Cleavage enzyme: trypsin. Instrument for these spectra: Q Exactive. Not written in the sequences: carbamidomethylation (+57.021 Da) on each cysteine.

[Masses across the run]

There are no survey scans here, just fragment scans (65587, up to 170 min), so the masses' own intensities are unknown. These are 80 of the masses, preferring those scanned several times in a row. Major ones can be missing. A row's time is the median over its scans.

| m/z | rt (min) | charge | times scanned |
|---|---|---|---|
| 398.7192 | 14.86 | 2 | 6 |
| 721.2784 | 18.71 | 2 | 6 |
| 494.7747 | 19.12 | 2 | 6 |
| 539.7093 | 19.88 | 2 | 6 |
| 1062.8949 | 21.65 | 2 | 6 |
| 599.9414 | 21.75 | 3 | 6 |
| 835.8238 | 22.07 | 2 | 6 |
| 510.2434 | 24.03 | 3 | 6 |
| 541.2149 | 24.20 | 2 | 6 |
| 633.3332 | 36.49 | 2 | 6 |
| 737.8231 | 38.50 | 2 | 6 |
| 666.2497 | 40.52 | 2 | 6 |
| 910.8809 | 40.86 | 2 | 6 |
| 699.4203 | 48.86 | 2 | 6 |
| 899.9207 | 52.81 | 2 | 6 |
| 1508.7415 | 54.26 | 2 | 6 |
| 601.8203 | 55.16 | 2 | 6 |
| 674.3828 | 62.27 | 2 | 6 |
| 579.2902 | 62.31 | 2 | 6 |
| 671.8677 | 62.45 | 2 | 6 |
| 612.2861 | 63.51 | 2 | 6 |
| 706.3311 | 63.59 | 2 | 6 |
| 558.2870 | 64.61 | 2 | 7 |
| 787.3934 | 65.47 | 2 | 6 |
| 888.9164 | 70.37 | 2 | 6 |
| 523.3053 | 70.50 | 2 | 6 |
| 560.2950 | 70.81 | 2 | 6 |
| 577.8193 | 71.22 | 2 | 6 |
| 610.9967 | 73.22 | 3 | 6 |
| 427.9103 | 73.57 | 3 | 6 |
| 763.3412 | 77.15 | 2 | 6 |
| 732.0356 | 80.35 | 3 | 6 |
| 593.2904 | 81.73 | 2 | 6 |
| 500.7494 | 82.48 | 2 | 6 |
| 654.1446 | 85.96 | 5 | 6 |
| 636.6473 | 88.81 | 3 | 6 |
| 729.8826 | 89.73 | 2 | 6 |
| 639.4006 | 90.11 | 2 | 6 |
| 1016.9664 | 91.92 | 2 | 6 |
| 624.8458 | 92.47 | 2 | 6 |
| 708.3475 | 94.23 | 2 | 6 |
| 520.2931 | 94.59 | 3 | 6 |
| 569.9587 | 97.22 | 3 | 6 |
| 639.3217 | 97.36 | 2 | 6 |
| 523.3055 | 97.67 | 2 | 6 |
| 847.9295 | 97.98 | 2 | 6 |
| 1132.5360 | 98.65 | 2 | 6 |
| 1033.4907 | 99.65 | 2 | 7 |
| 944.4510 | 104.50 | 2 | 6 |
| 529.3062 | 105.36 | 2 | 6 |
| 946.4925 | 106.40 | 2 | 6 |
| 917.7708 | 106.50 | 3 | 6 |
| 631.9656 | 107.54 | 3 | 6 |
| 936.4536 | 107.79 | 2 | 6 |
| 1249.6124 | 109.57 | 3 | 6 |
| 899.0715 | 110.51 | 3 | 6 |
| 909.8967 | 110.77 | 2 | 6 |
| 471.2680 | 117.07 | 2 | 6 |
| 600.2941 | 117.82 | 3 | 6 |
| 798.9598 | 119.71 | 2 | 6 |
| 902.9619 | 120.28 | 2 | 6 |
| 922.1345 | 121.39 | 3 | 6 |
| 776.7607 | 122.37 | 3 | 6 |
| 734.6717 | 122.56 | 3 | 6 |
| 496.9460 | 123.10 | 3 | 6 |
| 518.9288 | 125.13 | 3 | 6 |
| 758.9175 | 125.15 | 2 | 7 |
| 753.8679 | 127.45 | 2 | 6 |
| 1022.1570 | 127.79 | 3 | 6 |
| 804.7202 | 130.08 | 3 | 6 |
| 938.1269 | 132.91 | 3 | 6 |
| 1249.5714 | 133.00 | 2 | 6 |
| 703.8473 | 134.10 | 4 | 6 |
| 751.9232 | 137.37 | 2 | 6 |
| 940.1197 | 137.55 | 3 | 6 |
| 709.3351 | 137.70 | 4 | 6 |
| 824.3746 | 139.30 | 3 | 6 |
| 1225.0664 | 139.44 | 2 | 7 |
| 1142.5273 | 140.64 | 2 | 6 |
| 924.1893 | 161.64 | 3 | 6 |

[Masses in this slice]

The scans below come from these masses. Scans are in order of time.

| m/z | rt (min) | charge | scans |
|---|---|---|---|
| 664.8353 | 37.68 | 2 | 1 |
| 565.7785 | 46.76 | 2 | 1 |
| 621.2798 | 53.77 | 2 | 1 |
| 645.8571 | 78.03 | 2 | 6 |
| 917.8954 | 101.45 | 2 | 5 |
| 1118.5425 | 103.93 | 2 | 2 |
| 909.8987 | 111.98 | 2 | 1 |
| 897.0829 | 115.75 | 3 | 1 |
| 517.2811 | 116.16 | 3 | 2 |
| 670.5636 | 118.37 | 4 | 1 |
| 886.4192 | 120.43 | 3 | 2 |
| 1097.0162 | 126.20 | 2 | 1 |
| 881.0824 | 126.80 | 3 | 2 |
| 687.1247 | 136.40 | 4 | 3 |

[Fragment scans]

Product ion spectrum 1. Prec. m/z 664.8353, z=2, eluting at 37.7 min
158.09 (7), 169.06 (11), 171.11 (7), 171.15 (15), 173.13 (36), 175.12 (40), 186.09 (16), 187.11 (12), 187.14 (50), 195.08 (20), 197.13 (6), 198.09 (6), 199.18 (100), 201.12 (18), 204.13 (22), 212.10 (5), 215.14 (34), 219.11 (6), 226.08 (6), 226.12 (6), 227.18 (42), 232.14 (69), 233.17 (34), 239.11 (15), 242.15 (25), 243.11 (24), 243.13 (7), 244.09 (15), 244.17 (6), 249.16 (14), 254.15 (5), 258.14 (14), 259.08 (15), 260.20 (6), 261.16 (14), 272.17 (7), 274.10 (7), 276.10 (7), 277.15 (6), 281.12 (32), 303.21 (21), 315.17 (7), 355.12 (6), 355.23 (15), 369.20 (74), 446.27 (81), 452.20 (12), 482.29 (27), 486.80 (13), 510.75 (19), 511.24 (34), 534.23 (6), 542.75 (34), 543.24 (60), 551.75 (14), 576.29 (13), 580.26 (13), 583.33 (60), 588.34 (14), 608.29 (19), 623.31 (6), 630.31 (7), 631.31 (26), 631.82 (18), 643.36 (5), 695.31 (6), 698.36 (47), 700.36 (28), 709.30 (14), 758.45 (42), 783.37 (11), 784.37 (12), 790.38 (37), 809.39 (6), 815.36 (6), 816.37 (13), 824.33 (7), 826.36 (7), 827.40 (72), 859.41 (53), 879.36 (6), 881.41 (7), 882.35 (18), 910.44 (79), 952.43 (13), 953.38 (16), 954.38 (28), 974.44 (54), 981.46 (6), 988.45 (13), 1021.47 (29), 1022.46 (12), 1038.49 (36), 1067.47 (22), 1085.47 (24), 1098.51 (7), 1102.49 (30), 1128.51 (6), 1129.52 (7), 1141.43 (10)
Peak identities:
175.12	y1 +R
232.14	y2 +G
369.20	y3 +H
482.29	y4 +L
583.33	y5 +T
698.36	y6 +D
827.40	y7 +E
974.44	y8 +M(+15.99)
1102.49	y9 +Q
551.75	y9²⁺
608.29	y10²⁺ +L
227.18	b2 +LL
355.23	b3 +Q
631.31	b5 +M(+15.99)E
158.09	y1-NH3
809.39	y7-H2O
910.44	y8-CH4SO
1038.49	y9-CH4SO
1085.47	y9-NH3
542.75	y9-H2O²⁺
543.24	y9-NH3²⁺
199.18	a2
Call: LLQM(+15.99)EDTLHGR (almost certain, 99%)

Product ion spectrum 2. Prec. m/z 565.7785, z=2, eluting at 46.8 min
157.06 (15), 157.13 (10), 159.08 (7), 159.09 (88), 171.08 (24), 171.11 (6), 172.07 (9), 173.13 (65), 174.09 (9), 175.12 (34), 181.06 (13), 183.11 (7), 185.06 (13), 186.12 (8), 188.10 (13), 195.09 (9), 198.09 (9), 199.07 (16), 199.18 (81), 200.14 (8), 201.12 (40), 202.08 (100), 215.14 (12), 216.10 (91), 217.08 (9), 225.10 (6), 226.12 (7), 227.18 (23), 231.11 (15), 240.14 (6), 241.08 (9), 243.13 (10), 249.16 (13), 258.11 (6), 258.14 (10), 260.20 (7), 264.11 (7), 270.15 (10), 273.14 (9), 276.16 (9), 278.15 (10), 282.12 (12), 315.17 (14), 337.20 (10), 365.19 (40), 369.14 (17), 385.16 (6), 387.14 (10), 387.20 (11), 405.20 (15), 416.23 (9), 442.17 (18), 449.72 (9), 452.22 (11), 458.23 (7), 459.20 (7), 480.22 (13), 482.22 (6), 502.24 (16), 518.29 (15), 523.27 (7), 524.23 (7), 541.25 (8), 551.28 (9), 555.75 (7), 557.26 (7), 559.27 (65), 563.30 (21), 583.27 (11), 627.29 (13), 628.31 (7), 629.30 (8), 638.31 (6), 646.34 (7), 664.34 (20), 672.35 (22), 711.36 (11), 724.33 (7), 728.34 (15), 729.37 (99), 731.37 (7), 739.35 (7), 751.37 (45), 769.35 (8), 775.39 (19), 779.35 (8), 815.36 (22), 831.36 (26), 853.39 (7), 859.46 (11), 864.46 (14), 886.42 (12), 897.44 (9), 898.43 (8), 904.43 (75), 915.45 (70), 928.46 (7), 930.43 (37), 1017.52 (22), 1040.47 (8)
Peak identities:
278.15	y2 +MK
365.19	y3 +S
502.24	y4 +H
559.27	y5 +G
672.35	y6 +I
729.37	y7 +G
915.45	y8 +W
458.23	y8²⁺
216.10	b2 +TN
459.20	b4 +WG
853.39	b8
541.25	y5-H2O
711.36	y7-H2O
897.44	y8-H2O
898.43	y8-NH3
449.72	y8-NH3²⁺
198.09	b2-H2O
199.07	b2-NH3
442.17	b4-NH3
188.10	a2
557.26	p-NH3²⁺
264.11	internal GHS-H2O
282.12	internal GHS
159.09	immonium W
Call: TNWGIGHSMK (almost certain, 99%)

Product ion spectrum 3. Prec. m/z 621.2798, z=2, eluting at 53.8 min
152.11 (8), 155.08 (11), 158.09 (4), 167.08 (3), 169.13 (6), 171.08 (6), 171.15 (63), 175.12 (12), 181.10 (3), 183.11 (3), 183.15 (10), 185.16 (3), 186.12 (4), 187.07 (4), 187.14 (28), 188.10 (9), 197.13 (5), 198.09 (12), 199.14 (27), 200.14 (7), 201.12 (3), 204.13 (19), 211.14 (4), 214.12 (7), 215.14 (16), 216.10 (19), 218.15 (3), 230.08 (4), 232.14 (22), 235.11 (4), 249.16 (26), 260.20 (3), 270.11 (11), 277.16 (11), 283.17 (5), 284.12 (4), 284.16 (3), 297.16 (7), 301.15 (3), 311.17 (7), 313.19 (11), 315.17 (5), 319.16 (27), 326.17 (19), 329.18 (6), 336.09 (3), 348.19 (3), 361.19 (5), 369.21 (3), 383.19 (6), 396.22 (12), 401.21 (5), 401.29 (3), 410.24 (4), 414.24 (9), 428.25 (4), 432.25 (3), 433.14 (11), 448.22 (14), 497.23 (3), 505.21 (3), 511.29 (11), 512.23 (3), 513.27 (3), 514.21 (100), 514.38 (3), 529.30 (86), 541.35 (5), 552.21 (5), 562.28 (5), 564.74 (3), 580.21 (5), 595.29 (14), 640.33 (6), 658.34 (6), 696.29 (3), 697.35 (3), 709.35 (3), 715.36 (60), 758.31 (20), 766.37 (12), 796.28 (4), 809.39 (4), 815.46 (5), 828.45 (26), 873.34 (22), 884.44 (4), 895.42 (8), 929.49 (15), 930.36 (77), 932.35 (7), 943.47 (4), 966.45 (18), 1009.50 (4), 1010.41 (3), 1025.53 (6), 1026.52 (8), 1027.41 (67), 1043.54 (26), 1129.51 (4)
Peak identities:
175.12	y1 +R
232.14	y2 +G
361.19	y3 +E
448.22	y4 +S
595.29	y5 +F
758.31	y6 +M(+31.99)
873.34	y7 +D
930.36	y8 +G
1027.41	y9 +P
514.21	y9²⁺
564.74	y10²⁺ +T
215.14	b2 +LT
369.21	b4 +PG
1010.41	b9
158.09	y1-NH3
505.21	y9-H2O²⁺
197.13	b2-H2O
187.14	a2
270.11	internal PGD
336.09	internal GDM(+31.99)
433.14	internal PGDM(+31.99)
580.21	internal PGDM(+31.99)F
Call: LTPGDM(+31.99)FSEGR (highly likely, 90%)

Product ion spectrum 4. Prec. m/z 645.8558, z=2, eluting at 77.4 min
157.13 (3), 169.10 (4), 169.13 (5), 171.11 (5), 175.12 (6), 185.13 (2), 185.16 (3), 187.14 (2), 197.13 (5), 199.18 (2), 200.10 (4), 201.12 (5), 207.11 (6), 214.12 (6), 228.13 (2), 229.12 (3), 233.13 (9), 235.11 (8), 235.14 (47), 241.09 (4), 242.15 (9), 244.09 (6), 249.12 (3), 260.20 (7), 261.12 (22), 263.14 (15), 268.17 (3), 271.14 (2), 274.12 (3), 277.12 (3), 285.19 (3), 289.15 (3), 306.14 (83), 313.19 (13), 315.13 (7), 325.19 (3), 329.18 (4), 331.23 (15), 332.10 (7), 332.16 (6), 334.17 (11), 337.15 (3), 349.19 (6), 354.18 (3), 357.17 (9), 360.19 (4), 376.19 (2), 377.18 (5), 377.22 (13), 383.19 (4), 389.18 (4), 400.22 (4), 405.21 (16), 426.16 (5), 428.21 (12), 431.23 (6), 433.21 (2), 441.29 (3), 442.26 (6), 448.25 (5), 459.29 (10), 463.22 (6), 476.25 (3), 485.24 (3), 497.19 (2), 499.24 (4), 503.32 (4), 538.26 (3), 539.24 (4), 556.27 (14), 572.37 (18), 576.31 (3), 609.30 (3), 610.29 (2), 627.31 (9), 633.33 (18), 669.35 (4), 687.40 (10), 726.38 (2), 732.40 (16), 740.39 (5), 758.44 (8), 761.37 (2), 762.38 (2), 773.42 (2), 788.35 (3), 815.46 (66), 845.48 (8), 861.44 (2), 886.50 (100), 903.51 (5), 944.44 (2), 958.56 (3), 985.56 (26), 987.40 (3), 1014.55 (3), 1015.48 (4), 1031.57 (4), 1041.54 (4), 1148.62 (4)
Peak identities: none
Call: unknown

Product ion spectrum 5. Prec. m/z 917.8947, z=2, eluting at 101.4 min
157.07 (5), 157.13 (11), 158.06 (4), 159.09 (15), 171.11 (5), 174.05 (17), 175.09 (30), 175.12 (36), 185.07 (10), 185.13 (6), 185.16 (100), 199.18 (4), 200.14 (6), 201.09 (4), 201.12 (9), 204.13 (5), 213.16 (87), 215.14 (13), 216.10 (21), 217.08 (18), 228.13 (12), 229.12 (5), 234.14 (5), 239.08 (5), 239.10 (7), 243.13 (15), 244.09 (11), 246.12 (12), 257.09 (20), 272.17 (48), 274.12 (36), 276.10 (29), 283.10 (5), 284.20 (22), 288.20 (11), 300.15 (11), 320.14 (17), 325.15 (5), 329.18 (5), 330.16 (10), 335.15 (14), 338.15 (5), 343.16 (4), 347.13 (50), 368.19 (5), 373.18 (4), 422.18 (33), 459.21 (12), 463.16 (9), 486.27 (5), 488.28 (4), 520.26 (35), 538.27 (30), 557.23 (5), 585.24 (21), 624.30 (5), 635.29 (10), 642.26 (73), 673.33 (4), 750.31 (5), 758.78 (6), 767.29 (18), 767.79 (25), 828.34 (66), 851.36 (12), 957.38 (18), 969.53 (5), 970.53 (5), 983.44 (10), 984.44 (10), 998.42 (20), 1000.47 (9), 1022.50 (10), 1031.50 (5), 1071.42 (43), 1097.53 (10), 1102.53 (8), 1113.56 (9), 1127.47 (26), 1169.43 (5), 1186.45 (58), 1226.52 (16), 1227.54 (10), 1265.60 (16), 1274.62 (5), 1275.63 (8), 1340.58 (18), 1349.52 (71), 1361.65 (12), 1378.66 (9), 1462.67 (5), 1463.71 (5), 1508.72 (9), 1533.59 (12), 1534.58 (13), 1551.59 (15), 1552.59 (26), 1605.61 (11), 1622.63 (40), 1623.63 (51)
Peak identities:
175.12	y1 +R
335.15	y2 +C
422.18	y3 +S
585.24	y4 +Y
642.26	y5 +G
828.34	y6 +W
957.38	y7 +E
1071.42	y8 +N
1186.45	y9 +D
1349.52	y10 +Y
1551.59	y11 +W(+15.99)
1622.63	y12 +A
213.16	b2 +LV
284.20	b3 +A
486.27	b4 +W(+15.99)
1169.43	y9-NH3
1533.59	y11-H2O
767.29	y11-H2O²⁺
1605.61	y12-NH3
185.16	a2
171.11	internal VA
216.10	internal NE-CO
244.09	internal NE
246.12	internal AW(+15.99)-CO
274.12	internal AW(+15.99)
373.18	internal VAW(+15.99)
159.09	immonium W
767.79	y11-H2O²⁺ isotope
1534.58	y11-H2O isotope
1552.59	y11 isotope
1623.63	y12 isotope
Call: LVAW(+15.99)YDNEWGYSCR (highly likely, 90%)

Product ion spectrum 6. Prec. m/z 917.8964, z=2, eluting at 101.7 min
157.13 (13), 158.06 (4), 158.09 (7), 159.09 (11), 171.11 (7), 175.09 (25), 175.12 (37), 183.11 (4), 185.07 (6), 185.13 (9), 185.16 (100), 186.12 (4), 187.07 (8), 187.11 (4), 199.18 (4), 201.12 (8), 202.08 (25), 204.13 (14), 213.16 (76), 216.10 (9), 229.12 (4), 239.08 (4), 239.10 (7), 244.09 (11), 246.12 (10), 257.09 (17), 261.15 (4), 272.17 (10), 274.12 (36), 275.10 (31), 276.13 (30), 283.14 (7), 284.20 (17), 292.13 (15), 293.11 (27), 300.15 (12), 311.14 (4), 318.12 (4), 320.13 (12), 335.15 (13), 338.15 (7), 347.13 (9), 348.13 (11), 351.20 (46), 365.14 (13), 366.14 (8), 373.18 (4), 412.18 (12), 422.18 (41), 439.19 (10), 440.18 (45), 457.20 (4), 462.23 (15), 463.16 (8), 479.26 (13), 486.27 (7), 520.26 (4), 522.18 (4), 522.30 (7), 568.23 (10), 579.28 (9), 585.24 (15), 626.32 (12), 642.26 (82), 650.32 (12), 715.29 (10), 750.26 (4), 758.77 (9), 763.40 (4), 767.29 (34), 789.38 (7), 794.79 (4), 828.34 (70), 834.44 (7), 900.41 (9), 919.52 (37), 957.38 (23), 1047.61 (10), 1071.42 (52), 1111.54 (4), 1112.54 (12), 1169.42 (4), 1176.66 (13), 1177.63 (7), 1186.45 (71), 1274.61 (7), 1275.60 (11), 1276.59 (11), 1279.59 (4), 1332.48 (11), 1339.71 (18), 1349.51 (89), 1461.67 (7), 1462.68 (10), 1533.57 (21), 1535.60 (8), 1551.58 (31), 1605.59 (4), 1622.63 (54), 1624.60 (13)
Same precursor as scan 5 and at about the same time. Recurring here: that scan's y5, y6, y7, y8, y9, y10, y11 and y12.
Peak identities:
175.12	y1 +R
335.15	y2 +C
422.18	y3 +S
585.24	y4 +Y
642.26	y5 +G
828.34	y6 +W
957.38	y7 +E
1071.42	y8 +N
1186.45	y9 +D
1349.51	y10 +Y
1551.58	y11 +W(+15.99)
1622.63	y12 +A
213.16	b2 +LV
284.20	b3 +A
486.27	b4 +W(+15.99)
158.09	y1-NH3
318.12	y2-NH3
1169.42	y9-NH3
1332.48	y10-NH3
1533.57	y11-H2O
767.29	y11-H2O²⁺
1605.59	y12-NH3
185.16	a2
171.11	internal VA
216.10	internal NE-CO
244.09	internal NE
246.12	internal AW(+15.99)-CO
274.12	internal AW(+15.99)
338.15	internal W(+15.99)Y-CO
366.14	internal W(+15.99)Y
373.18	internal VAW(+15.99)
522.18	internal YDNE
159.09	immonium W
Call: LVAW(+15.99)YDNEWGYSCR (highly likely, 90%)

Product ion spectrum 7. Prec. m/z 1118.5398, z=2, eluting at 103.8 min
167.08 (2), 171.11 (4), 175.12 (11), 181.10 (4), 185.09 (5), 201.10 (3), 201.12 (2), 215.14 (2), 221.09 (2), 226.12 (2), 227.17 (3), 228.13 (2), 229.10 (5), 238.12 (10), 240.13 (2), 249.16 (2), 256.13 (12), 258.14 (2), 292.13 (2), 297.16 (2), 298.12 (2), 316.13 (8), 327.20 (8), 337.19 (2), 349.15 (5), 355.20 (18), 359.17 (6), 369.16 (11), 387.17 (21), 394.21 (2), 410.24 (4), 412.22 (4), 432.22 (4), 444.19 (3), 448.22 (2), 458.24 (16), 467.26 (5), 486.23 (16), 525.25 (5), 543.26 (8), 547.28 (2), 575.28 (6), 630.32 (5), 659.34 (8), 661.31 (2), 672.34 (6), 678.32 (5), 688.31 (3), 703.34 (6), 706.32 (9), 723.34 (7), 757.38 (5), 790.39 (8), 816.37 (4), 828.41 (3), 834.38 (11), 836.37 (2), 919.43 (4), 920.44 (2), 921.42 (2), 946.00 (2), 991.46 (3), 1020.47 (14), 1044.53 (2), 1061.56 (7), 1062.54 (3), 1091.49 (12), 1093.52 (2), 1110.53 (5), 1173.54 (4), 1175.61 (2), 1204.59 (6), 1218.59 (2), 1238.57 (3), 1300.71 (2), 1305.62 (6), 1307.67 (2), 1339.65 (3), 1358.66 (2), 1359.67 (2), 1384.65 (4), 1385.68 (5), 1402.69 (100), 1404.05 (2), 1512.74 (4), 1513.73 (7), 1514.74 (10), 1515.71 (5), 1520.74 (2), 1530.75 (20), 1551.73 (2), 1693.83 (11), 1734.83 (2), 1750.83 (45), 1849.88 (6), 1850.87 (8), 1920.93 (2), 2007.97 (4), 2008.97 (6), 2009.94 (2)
Peak identities:
175.12	y1 +R
432.22	y3 +QE
659.34	y6 +GGL
790.39	y7 +M
919.43	y8 +E
1020.47	y9 +T
1204.59	y11 +LA
1402.69	y13 +PT
1530.75	y14 +Q
1693.83	y15 +Y
1750.83	y16 +G
1849.88	y17 +V
1920.93	y18 +A
2007.97	y19 +S
229.10	b2 +MP
316.13	b3 +S
387.17	b4 +A
486.23	b5 +V
543.26	b6 +G
706.32	b7 +Y
834.38	b8 +Q
1385.68	y13-NH3
1512.74	y14-H2O
1513.73	y14-NH3
298.12	b3-H2O
369.16	b4-H2O
525.25	b6-H2O
688.31	b7-H2O
816.37	b8-H2O
201.10	a2
359.17	a4
458.24	a5
678.32	a7
167.08	internal PS-H2O
171.11	internal AV
185.09	internal PS
215.14	internal TL
221.09	internal GY
226.12	internal QP
228.13	internal AVG
238.12	internal PSA-H2O
240.13	internal SAV-H2O
256.13	internal PSA
258.14	internal SAV
292.13	internal YQ
349.15	internal GYQ
355.20	internal PSAV
412.22	internal PSAVG
448.22	internal VGYQ
575.28	internal PSAVGY
1514.74	y14-NH3 isotope
2008.97	y19 isotope
Call: MPSAVGYQPTLATEMGGLQER (almost certain, 99%)

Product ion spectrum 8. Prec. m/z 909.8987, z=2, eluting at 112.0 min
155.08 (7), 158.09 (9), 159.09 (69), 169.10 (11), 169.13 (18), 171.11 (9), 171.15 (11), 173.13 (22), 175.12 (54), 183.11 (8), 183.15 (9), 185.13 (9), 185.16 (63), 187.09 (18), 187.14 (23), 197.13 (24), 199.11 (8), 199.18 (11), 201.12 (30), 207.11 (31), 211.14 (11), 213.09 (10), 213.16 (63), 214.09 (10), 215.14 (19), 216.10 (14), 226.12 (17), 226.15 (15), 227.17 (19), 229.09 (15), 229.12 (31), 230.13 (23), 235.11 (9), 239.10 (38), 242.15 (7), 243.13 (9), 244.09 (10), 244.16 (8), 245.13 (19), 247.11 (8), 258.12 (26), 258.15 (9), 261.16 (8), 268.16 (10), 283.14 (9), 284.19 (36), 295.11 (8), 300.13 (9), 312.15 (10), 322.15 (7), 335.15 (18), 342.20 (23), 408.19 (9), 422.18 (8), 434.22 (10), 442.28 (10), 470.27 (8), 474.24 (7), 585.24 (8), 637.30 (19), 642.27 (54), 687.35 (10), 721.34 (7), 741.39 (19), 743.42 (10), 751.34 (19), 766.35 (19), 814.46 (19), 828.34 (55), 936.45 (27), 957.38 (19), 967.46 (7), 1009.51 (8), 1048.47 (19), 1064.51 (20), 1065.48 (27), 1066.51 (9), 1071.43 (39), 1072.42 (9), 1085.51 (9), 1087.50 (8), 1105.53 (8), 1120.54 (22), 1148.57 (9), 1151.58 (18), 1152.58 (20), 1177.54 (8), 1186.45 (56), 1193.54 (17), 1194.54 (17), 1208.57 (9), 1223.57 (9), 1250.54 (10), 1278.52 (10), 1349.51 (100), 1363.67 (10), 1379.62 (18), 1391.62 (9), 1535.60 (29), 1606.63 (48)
Against scan 5, this peptide measures about 15.99 Da lighter. Shared peaks include that scan's y3, y4, y5, y6, y7, y8, y9 and y10. Shifted by that mass: scan 5's b4 to 470.27, y11 to 1535.60, y12 to 1606.63.
Peak identities:
175.12	y1 +R
335.15	y2 +C
422.18	y3 +S
585.24	y4 +Y
642.27	y5 +G
828.34	y6 +W
957.38	y7 +E
1071.43	y8 +N
1186.45	y9 +D
1349.51	y10 +Y
1535.60	y11 +W
1606.63	y12 +A
213.16	b2 +LV
284.19	b3 +A
470.27	b4 +W
1177.54	b9
158.09	y1-NH3
185.16	a2
442.28	a4
171.11	internal VA
216.10	internal NE-CO
230.13	internal AW-CO
244.09	internal NE
258.12	internal AW
159.09	immonium W
Call: LVAWYDNEWGYSCR (almost certain, 99%)

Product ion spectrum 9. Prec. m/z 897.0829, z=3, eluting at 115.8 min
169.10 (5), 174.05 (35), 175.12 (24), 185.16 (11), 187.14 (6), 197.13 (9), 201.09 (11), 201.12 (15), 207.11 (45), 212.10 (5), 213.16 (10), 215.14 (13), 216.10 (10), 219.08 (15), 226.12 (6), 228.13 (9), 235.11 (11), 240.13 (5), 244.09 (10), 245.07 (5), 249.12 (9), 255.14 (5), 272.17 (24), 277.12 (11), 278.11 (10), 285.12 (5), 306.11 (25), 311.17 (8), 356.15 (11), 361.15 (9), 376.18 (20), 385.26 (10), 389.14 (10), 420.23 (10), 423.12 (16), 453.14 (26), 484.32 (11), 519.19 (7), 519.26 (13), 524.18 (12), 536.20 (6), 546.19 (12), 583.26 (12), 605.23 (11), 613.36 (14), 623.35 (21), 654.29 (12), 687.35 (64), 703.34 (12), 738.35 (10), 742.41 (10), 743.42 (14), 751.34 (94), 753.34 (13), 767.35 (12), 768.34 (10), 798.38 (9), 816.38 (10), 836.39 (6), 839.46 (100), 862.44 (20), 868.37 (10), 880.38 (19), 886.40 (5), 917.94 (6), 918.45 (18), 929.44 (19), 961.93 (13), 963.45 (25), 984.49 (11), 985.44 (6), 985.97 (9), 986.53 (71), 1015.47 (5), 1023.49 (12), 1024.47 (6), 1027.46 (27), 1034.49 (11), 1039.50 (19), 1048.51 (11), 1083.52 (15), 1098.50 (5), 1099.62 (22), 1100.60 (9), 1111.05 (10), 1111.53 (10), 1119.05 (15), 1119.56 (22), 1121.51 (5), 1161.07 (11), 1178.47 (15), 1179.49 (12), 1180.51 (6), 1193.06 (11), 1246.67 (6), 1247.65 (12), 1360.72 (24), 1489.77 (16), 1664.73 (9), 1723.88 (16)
Peak identities:
175.12	y1 +R
272.17	y2 +P
385.26	y3 +L
484.32	y4 +V
613.36	y5 +E
742.41	y6 +E
839.46	y7 +P
420.23	y7²⁺
986.53	y8 +F
1099.62	y9 +I
1246.67	y10 +F
1360.72	y11 +N
1489.77	y12 +E
1723.88	y14 +PH
862.44	y14²⁺
1083.52	y18²⁺
1119.05	y19²⁺ +A
306.11	b2 +SW(+31.99)
453.14	b3 +M(+15.99)
524.18	b4 +A
255.14	y2-NH3
1039.50	y17-NH3²⁺
389.14	b3-CH4SO
278.11	a2
356.15	internal PEE
738.35	internal PHENFI
1119.56	y19²⁺ isotope
Call: SW(+31.99)M(+15.99)AAQDQPHENFIFPEEVLPR (highly likely, 90%)

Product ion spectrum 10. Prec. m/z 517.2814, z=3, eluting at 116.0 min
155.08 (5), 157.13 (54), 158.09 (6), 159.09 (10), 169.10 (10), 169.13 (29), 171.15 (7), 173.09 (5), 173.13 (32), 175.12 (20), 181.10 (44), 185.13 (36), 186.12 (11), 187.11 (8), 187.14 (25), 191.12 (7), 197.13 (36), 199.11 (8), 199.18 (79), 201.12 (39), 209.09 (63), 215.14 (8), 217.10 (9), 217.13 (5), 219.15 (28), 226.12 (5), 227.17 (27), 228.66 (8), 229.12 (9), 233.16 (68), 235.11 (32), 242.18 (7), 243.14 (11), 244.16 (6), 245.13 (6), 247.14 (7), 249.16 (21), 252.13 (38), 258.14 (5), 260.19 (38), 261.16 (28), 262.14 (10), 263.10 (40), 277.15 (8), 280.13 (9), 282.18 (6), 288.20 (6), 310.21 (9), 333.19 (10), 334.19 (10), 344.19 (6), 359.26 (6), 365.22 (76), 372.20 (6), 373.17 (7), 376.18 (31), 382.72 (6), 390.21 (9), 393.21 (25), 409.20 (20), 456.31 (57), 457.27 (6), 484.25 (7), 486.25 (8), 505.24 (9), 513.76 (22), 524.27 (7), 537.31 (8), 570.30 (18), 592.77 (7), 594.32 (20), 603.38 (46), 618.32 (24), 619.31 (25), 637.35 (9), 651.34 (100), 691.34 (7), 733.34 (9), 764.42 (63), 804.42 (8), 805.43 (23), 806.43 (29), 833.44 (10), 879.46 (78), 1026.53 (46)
Peak identities:
262.14	y2 +DK
409.20	y3 +F
537.31	y4 +K
594.32	y5 +G
651.34	y6 +G
764.42	y7 +L
382.72	y7²⁺
879.46	y8 +D
1026.53	y9 +F
513.76	y9²⁺
570.30	y10²⁺ +I
209.09	b2-H2O
280.13	b3-H2O
393.21	b4-H2O
199.11	a2
243.14	internal GGK
282.18	internal PAL
333.19	internal GKF
376.18	internal IFD
390.21	internal GGKF
Call: EPALIFDLGGKFDK (almost certain, 99%)

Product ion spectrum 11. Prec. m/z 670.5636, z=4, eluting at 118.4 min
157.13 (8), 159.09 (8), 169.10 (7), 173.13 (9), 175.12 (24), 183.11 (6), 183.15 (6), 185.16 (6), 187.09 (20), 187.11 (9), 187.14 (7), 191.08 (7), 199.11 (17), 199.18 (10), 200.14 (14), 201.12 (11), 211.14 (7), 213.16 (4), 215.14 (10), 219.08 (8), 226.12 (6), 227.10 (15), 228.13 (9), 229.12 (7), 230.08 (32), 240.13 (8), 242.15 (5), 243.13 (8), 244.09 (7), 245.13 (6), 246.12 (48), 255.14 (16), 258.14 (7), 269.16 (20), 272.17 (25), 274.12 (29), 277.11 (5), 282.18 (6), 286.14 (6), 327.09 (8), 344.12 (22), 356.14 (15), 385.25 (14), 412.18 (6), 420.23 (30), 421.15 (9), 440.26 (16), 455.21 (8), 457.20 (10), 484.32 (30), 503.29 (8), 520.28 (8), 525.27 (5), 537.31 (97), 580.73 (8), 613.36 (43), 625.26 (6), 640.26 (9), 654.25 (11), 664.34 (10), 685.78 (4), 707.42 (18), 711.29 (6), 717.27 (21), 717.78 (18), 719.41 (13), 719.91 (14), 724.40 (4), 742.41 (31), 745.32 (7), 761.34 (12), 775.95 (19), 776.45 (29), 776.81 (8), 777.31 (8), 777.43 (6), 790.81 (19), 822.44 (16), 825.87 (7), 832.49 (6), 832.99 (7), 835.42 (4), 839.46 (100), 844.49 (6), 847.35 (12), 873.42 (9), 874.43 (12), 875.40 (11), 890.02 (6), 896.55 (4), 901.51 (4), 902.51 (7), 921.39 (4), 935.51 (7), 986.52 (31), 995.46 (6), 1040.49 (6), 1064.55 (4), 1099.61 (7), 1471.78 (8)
Against scan 9, this peptide measures about 10.00 Da lighter. Recurring here: that scan's y3, y4, y5, y6, y7, y7²⁺, y8 and y9.
Peak identities:
175.12	y1 +R
272.17	y2 +P
385.25	y3 +L
484.32	y4 +V
613.36	y5 +E
742.41	y6 +E
839.46	y7 +P
420.23	y7²⁺
986.52	y8 +F
1099.61	y9 +I
873.42	y14²⁺
274.12	b2 +SW
421.15	b3 +M(+15.99)
717.27	b12²⁺
790.81	b13²⁺ +F
847.35	b14²⁺ +I
255.14	y2-NH3
724.40	y6-H2O
246.12	a2
356.14	internal PEE
455.21	internal PEEV
159.09	immonium W
Call: SWM(+15.99)AAQDQPHENFIFPEEVLPR, carrying a sodium ion in place of a proton (+21.982 Da) at an undetermined site (highly likely, 90%)

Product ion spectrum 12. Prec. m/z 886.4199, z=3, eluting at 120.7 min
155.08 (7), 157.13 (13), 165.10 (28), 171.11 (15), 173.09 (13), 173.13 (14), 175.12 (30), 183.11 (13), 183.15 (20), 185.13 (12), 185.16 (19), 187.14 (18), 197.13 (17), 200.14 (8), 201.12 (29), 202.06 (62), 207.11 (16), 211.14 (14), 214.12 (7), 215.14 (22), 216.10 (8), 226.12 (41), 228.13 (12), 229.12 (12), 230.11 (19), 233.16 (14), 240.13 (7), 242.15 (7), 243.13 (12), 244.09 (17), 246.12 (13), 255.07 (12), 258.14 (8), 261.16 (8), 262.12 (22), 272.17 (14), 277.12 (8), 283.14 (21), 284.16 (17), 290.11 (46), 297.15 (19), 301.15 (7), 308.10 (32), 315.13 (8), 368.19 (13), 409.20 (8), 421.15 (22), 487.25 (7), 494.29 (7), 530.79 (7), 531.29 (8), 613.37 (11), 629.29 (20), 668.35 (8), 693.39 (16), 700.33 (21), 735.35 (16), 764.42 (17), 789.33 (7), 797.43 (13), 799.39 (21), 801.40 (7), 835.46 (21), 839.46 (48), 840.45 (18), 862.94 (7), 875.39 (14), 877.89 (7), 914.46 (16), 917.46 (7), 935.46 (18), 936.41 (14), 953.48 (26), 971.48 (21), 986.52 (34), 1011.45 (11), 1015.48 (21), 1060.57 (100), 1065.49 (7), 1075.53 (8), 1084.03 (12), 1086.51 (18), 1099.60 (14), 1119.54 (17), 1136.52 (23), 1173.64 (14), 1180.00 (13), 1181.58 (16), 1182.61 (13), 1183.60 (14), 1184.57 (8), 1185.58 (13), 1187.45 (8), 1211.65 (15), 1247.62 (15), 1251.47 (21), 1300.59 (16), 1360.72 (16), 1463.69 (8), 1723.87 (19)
Compared with scan 11, this peptide measures about 21.99 Da lighter. Recurring here: that scan's b3, y1, y2, y5, y7, y8 and y9.
Peak identities:
175.12	y1 +R
272.17	y2 +P
613.37	y5 +EVL
839.46	y7 +PE
986.52	y8 +F
1099.60	y9 +I
1360.72	y11 +NF
1723.87	y14 +PHE
1184.57	y20²⁺
290.11	b2 +SW(+15.99)
421.15	b3 +M
917.46	y15-H2O²⁺
262.12	a2
Call: SW(+15.99)MAAQDQPHENFIFPEEVLPR (more likely than not, 80%); SWM(+15.99)AAQDQPHENFIFPEEVLPR (less likely, 5%)
Too few site-determining ions to place the modification firmly.

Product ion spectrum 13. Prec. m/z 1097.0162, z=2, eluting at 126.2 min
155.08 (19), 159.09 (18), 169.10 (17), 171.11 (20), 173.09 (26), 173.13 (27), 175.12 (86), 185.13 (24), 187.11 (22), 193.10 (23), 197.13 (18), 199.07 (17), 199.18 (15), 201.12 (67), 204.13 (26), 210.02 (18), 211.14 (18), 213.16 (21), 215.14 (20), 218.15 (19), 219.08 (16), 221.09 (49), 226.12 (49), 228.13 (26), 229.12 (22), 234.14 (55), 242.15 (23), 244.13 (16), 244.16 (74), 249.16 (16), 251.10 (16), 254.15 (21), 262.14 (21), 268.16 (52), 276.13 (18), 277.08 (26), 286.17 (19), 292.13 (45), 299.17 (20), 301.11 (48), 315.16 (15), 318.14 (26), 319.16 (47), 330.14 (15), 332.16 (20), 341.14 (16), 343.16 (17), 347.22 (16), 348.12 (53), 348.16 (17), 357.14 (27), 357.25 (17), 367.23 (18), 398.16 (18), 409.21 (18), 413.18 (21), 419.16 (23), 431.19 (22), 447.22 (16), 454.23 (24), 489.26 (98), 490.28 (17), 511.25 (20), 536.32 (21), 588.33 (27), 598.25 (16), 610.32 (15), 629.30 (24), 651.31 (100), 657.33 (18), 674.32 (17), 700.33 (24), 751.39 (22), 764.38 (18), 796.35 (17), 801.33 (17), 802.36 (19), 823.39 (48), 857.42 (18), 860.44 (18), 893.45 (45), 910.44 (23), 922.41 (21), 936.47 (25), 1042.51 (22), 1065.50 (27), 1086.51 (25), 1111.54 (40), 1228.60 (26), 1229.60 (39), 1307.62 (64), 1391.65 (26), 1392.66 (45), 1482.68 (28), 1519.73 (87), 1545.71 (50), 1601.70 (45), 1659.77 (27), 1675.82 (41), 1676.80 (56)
Peak identities:
204.13	y2 +GK
319.16	y3 +D
489.26	y5 +GL
588.33	y6 +V
751.39	y7 +Y
1042.51	y9 +YQ
1228.60	y10 +W
171.11	b2 +VA
318.14	b3 +M(+15.99)
674.32	b7
187.11	y2-NH3
1601.70	y14-NH3
254.15	b3-CH4SO
511.25	b6-CH4SO
610.32	b7-CH4SO
159.09	immonium W
1229.60	y10 isotope
Call: VAM(+15.99)EAGVGSM(+15.99)WYQYVGLDGK (highly likely, 90%)

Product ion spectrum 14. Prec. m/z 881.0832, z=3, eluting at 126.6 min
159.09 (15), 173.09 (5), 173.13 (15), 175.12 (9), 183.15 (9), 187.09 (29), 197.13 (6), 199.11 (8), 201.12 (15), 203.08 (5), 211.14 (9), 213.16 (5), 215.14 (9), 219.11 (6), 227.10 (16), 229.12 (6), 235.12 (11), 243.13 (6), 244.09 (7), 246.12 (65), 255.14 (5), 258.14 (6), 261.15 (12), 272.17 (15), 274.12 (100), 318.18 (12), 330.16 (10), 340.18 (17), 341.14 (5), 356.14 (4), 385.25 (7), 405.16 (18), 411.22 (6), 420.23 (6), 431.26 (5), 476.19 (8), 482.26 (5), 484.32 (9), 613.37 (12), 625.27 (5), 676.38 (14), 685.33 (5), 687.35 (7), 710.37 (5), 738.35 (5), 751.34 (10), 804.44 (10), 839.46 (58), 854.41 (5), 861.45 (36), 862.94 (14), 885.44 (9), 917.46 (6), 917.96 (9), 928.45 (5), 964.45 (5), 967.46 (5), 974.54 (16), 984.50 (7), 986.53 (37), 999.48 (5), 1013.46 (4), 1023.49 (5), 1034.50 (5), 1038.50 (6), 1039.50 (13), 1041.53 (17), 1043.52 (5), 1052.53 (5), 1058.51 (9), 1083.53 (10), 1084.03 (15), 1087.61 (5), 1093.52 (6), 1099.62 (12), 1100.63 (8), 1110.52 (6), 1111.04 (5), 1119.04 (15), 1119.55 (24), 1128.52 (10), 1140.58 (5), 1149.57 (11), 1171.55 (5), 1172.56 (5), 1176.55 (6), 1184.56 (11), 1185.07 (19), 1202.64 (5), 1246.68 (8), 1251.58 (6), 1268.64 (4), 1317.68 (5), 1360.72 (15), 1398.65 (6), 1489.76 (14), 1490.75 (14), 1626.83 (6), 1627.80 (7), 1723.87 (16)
Compared with scan 11, the neutral mass is about 38.00 Da lighter. Shared peaks include that scan's y2, y3, y4, y5, y7, y7²⁺, y8 and y9.
Peak identities:
175.12	y1 +R
272.17	y2 +P
385.25	y3 +L
484.32	y4 +V
613.37	y5 +E
839.46	y7 +PE
420.23	y7²⁺
986.53	y8 +F
1099.62	y9 +I
1246.68	y10 +F
1360.72	y11 +N
1489.76	y12 +E
1626.83	y13 +H
1723.87	y14 +P
1083.53	y18²⁺
1119.04	y19²⁺ +A
1184.56	y20²⁺ +M
274.12	b2 +SW
405.16	b3 +M
476.19	b4 +A
255.14	y2-NH3
411.22	y7-H2O²⁺
917.46	y15-H2O²⁺
917.96	y15-NH3²⁺
1039.50	y17-NH3²⁺
1110.52	y19-NH3²⁺
246.12	a2
183.15	internal LP-CO
199.11	internal PE-CO
201.12	internal EV-CO
203.08	internal MA
211.14	internal LP
213.16	internal VL
227.10	internal PE
229.12	internal EV
235.12	internal PH
244.09	internal QD
341.14	internal DQP
356.14	internal PEE
625.27	internal PHENF
738.35	internal PHENFI
159.09	immonium W
1084.03	y18²⁺ isotope
1119.55	y19²⁺ isotope
1185.07	y20²⁺ isotope
1490.75	y12 isotope
Call: SWMAAQDQPHENFIFPEEVLPR (almost certain, 99%)

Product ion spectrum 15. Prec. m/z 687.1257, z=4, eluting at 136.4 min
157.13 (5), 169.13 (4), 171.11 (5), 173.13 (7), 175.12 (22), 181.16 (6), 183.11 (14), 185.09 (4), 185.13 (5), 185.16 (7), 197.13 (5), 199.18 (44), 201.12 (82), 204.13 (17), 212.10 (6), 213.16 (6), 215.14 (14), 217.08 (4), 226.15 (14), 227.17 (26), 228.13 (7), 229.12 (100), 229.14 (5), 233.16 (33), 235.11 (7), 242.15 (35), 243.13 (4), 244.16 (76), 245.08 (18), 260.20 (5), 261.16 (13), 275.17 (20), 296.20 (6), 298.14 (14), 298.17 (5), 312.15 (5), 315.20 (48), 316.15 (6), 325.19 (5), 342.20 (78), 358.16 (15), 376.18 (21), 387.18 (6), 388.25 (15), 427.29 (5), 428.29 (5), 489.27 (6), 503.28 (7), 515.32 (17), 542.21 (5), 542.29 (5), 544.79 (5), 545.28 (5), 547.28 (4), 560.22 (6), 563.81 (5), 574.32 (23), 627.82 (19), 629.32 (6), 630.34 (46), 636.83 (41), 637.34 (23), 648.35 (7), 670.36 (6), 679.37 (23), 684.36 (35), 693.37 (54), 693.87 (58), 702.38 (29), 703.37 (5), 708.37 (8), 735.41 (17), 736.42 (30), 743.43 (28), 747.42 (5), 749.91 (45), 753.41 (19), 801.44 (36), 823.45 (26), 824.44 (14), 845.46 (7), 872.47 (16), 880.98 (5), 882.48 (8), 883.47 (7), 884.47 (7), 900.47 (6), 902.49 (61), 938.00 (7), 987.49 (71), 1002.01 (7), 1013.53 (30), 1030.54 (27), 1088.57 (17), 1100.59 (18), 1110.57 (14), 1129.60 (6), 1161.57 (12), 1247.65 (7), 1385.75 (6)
Peak identities:
244.16	y2 +PK
315.20	y3 +A
428.29	y4 +I
515.32	y5 +S
630.34	y6 +D
743.43	y7 +I
872.47	y8 +E
987.49	y9 +D
1100.59	y10 +I
1247.65	y11 +F
637.34	y23⁴⁺
547.28	b5
1088.57	b10
544.79	b10²⁺
636.83	b12²⁺ +PS
1385.75	b13 +I
693.37	b13²⁺
749.91	b14²⁺ +I
823.45	b15²⁺ +F
1002.01	b18²⁺ +IDE
226.15	y2-H2O
298.17	y3-NH3
542.29	y10-NH3²⁺
183.11	b2-NH3
627.82	b12-H2O²⁺
684.36	b13-H2O²⁺
298.14	internal IDS-H2O
316.15	internal IDS
358.16	internal IDE
376.18	internal FID
387.18	internal DSIA
693.87	b13²⁺ isotope
Call: KAFAEAE(+14.02)K(+14.02)NAPSIIFIDEIDSIAPK (about even, 55%); KAFAE(+14.02)AE(+14.02)KNAPSIIFIDEIDSIAPK (less likely, 10%); KAFAE(+14.02)AEK(+14.02)NAPSIIFIDEIDSIAPK (less likely, 5%); K(+14.02)AFAE(+14.02)AEKNAPSIIFIDEIDSIAPK (less likely, 5%)
Too few site-determining ions to place the modification firmly.

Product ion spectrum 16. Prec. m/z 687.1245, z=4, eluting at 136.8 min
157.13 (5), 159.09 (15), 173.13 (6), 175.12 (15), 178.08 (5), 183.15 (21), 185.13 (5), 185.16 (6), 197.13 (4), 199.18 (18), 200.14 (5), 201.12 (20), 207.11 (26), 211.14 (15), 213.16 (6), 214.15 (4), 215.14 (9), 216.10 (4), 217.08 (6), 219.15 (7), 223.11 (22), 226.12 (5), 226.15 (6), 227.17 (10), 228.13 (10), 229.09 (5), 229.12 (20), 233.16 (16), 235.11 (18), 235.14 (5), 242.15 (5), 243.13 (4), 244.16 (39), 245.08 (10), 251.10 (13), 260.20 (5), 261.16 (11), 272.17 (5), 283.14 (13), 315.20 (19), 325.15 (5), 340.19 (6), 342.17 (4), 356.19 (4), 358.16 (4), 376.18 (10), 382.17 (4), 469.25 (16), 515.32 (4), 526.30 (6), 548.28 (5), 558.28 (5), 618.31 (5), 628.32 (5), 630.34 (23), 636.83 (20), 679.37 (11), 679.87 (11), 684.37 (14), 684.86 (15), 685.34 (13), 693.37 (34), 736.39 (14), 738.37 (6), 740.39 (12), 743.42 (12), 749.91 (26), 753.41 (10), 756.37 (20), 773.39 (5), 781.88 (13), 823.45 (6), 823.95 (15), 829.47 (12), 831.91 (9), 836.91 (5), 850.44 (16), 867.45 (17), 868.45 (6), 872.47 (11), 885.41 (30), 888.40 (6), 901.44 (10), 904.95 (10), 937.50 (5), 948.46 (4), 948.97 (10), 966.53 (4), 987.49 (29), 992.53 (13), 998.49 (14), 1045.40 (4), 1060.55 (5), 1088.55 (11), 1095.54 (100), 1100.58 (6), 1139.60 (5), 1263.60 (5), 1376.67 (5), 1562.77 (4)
Peak identities:
244.16	y2 +PK
315.20	y3 +A
515.32	y5 +SI
630.34	y6 +D
743.42	y7 +I
872.47	y8 +E
987.49	y9 +D
1100.58	y10 +I
868.45	y24³⁺
214.15	b2 +K(+14.02)A
1088.55	b10
636.83	b12²⁺ +PS
693.37	b13²⁺ +I
749.91	b14²⁺ +I
823.45	b15²⁺ +F
937.50	b17²⁺ +ID
773.39	b21³⁺
226.15	y2-H2O
197.13	b2-NH3
628.32	b12-NH3²⁺
684.37	b13-H2O²⁺
684.86	b13-NH3²⁺
358.16	internal IDE
376.18	internal FID
Call: K(+14.02)AFAE(+14.02)AEKNAPSIIFIDEIDSIAPK (less likely, 25%); K(+14.02)AFAEAE(+14.02)KNAPSIIFIDEIDSIAPK (less likely, 25%); K(+14.02)AFAEAEK(+14.02)NAPSIIFIDEIDSIAPK (less likely, 20%); KAFAE(+14.02)AE(+14.02)KNAPSIIFIDEIDSIAPK (less likely, 10%)
Too few site-determining ions to place the modification firmly.

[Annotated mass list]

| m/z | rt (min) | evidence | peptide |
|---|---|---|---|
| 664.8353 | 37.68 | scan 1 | LLQM(+15.99)EDTLHGR |
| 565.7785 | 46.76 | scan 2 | TNWGIGHSMK |
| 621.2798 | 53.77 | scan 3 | LTPGDM(+31.99)FSEGR |
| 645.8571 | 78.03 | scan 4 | unknown |
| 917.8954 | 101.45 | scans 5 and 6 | LVAW(+15.99)YDNEWGYSCR |
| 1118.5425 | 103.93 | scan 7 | MPSAVGYQPTLATEMGGLQER |
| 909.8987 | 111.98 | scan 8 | LVAWYDNEWGYSCR |
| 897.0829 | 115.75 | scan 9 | SW(+31.99)M(+15.99)AAQDQPHENFIFPEEVLPR |
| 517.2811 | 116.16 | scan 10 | EPALIFDLGGKFDK |
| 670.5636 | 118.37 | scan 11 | SWM(+15.99)AAQDQPHENFIFPEEVLPR, carrying a sodium ion in place of a proton (+21.982 Da) at an undetermined site |
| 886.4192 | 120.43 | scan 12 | SW(+15.99)MAAQDQPHENFIFPEEVLPR (site uncertain) |
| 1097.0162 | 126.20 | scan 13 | VAM(+15.99)EAGVGSM(+15.99)WYQYVGLDGK |
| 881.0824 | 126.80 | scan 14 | SWMAAQDQPHENFIFPEEVLPR |
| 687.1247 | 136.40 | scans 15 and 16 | KAFAEAE(+14.02)K(+14.02)NAPSIIFIDEIDSIAPK (uncertain) |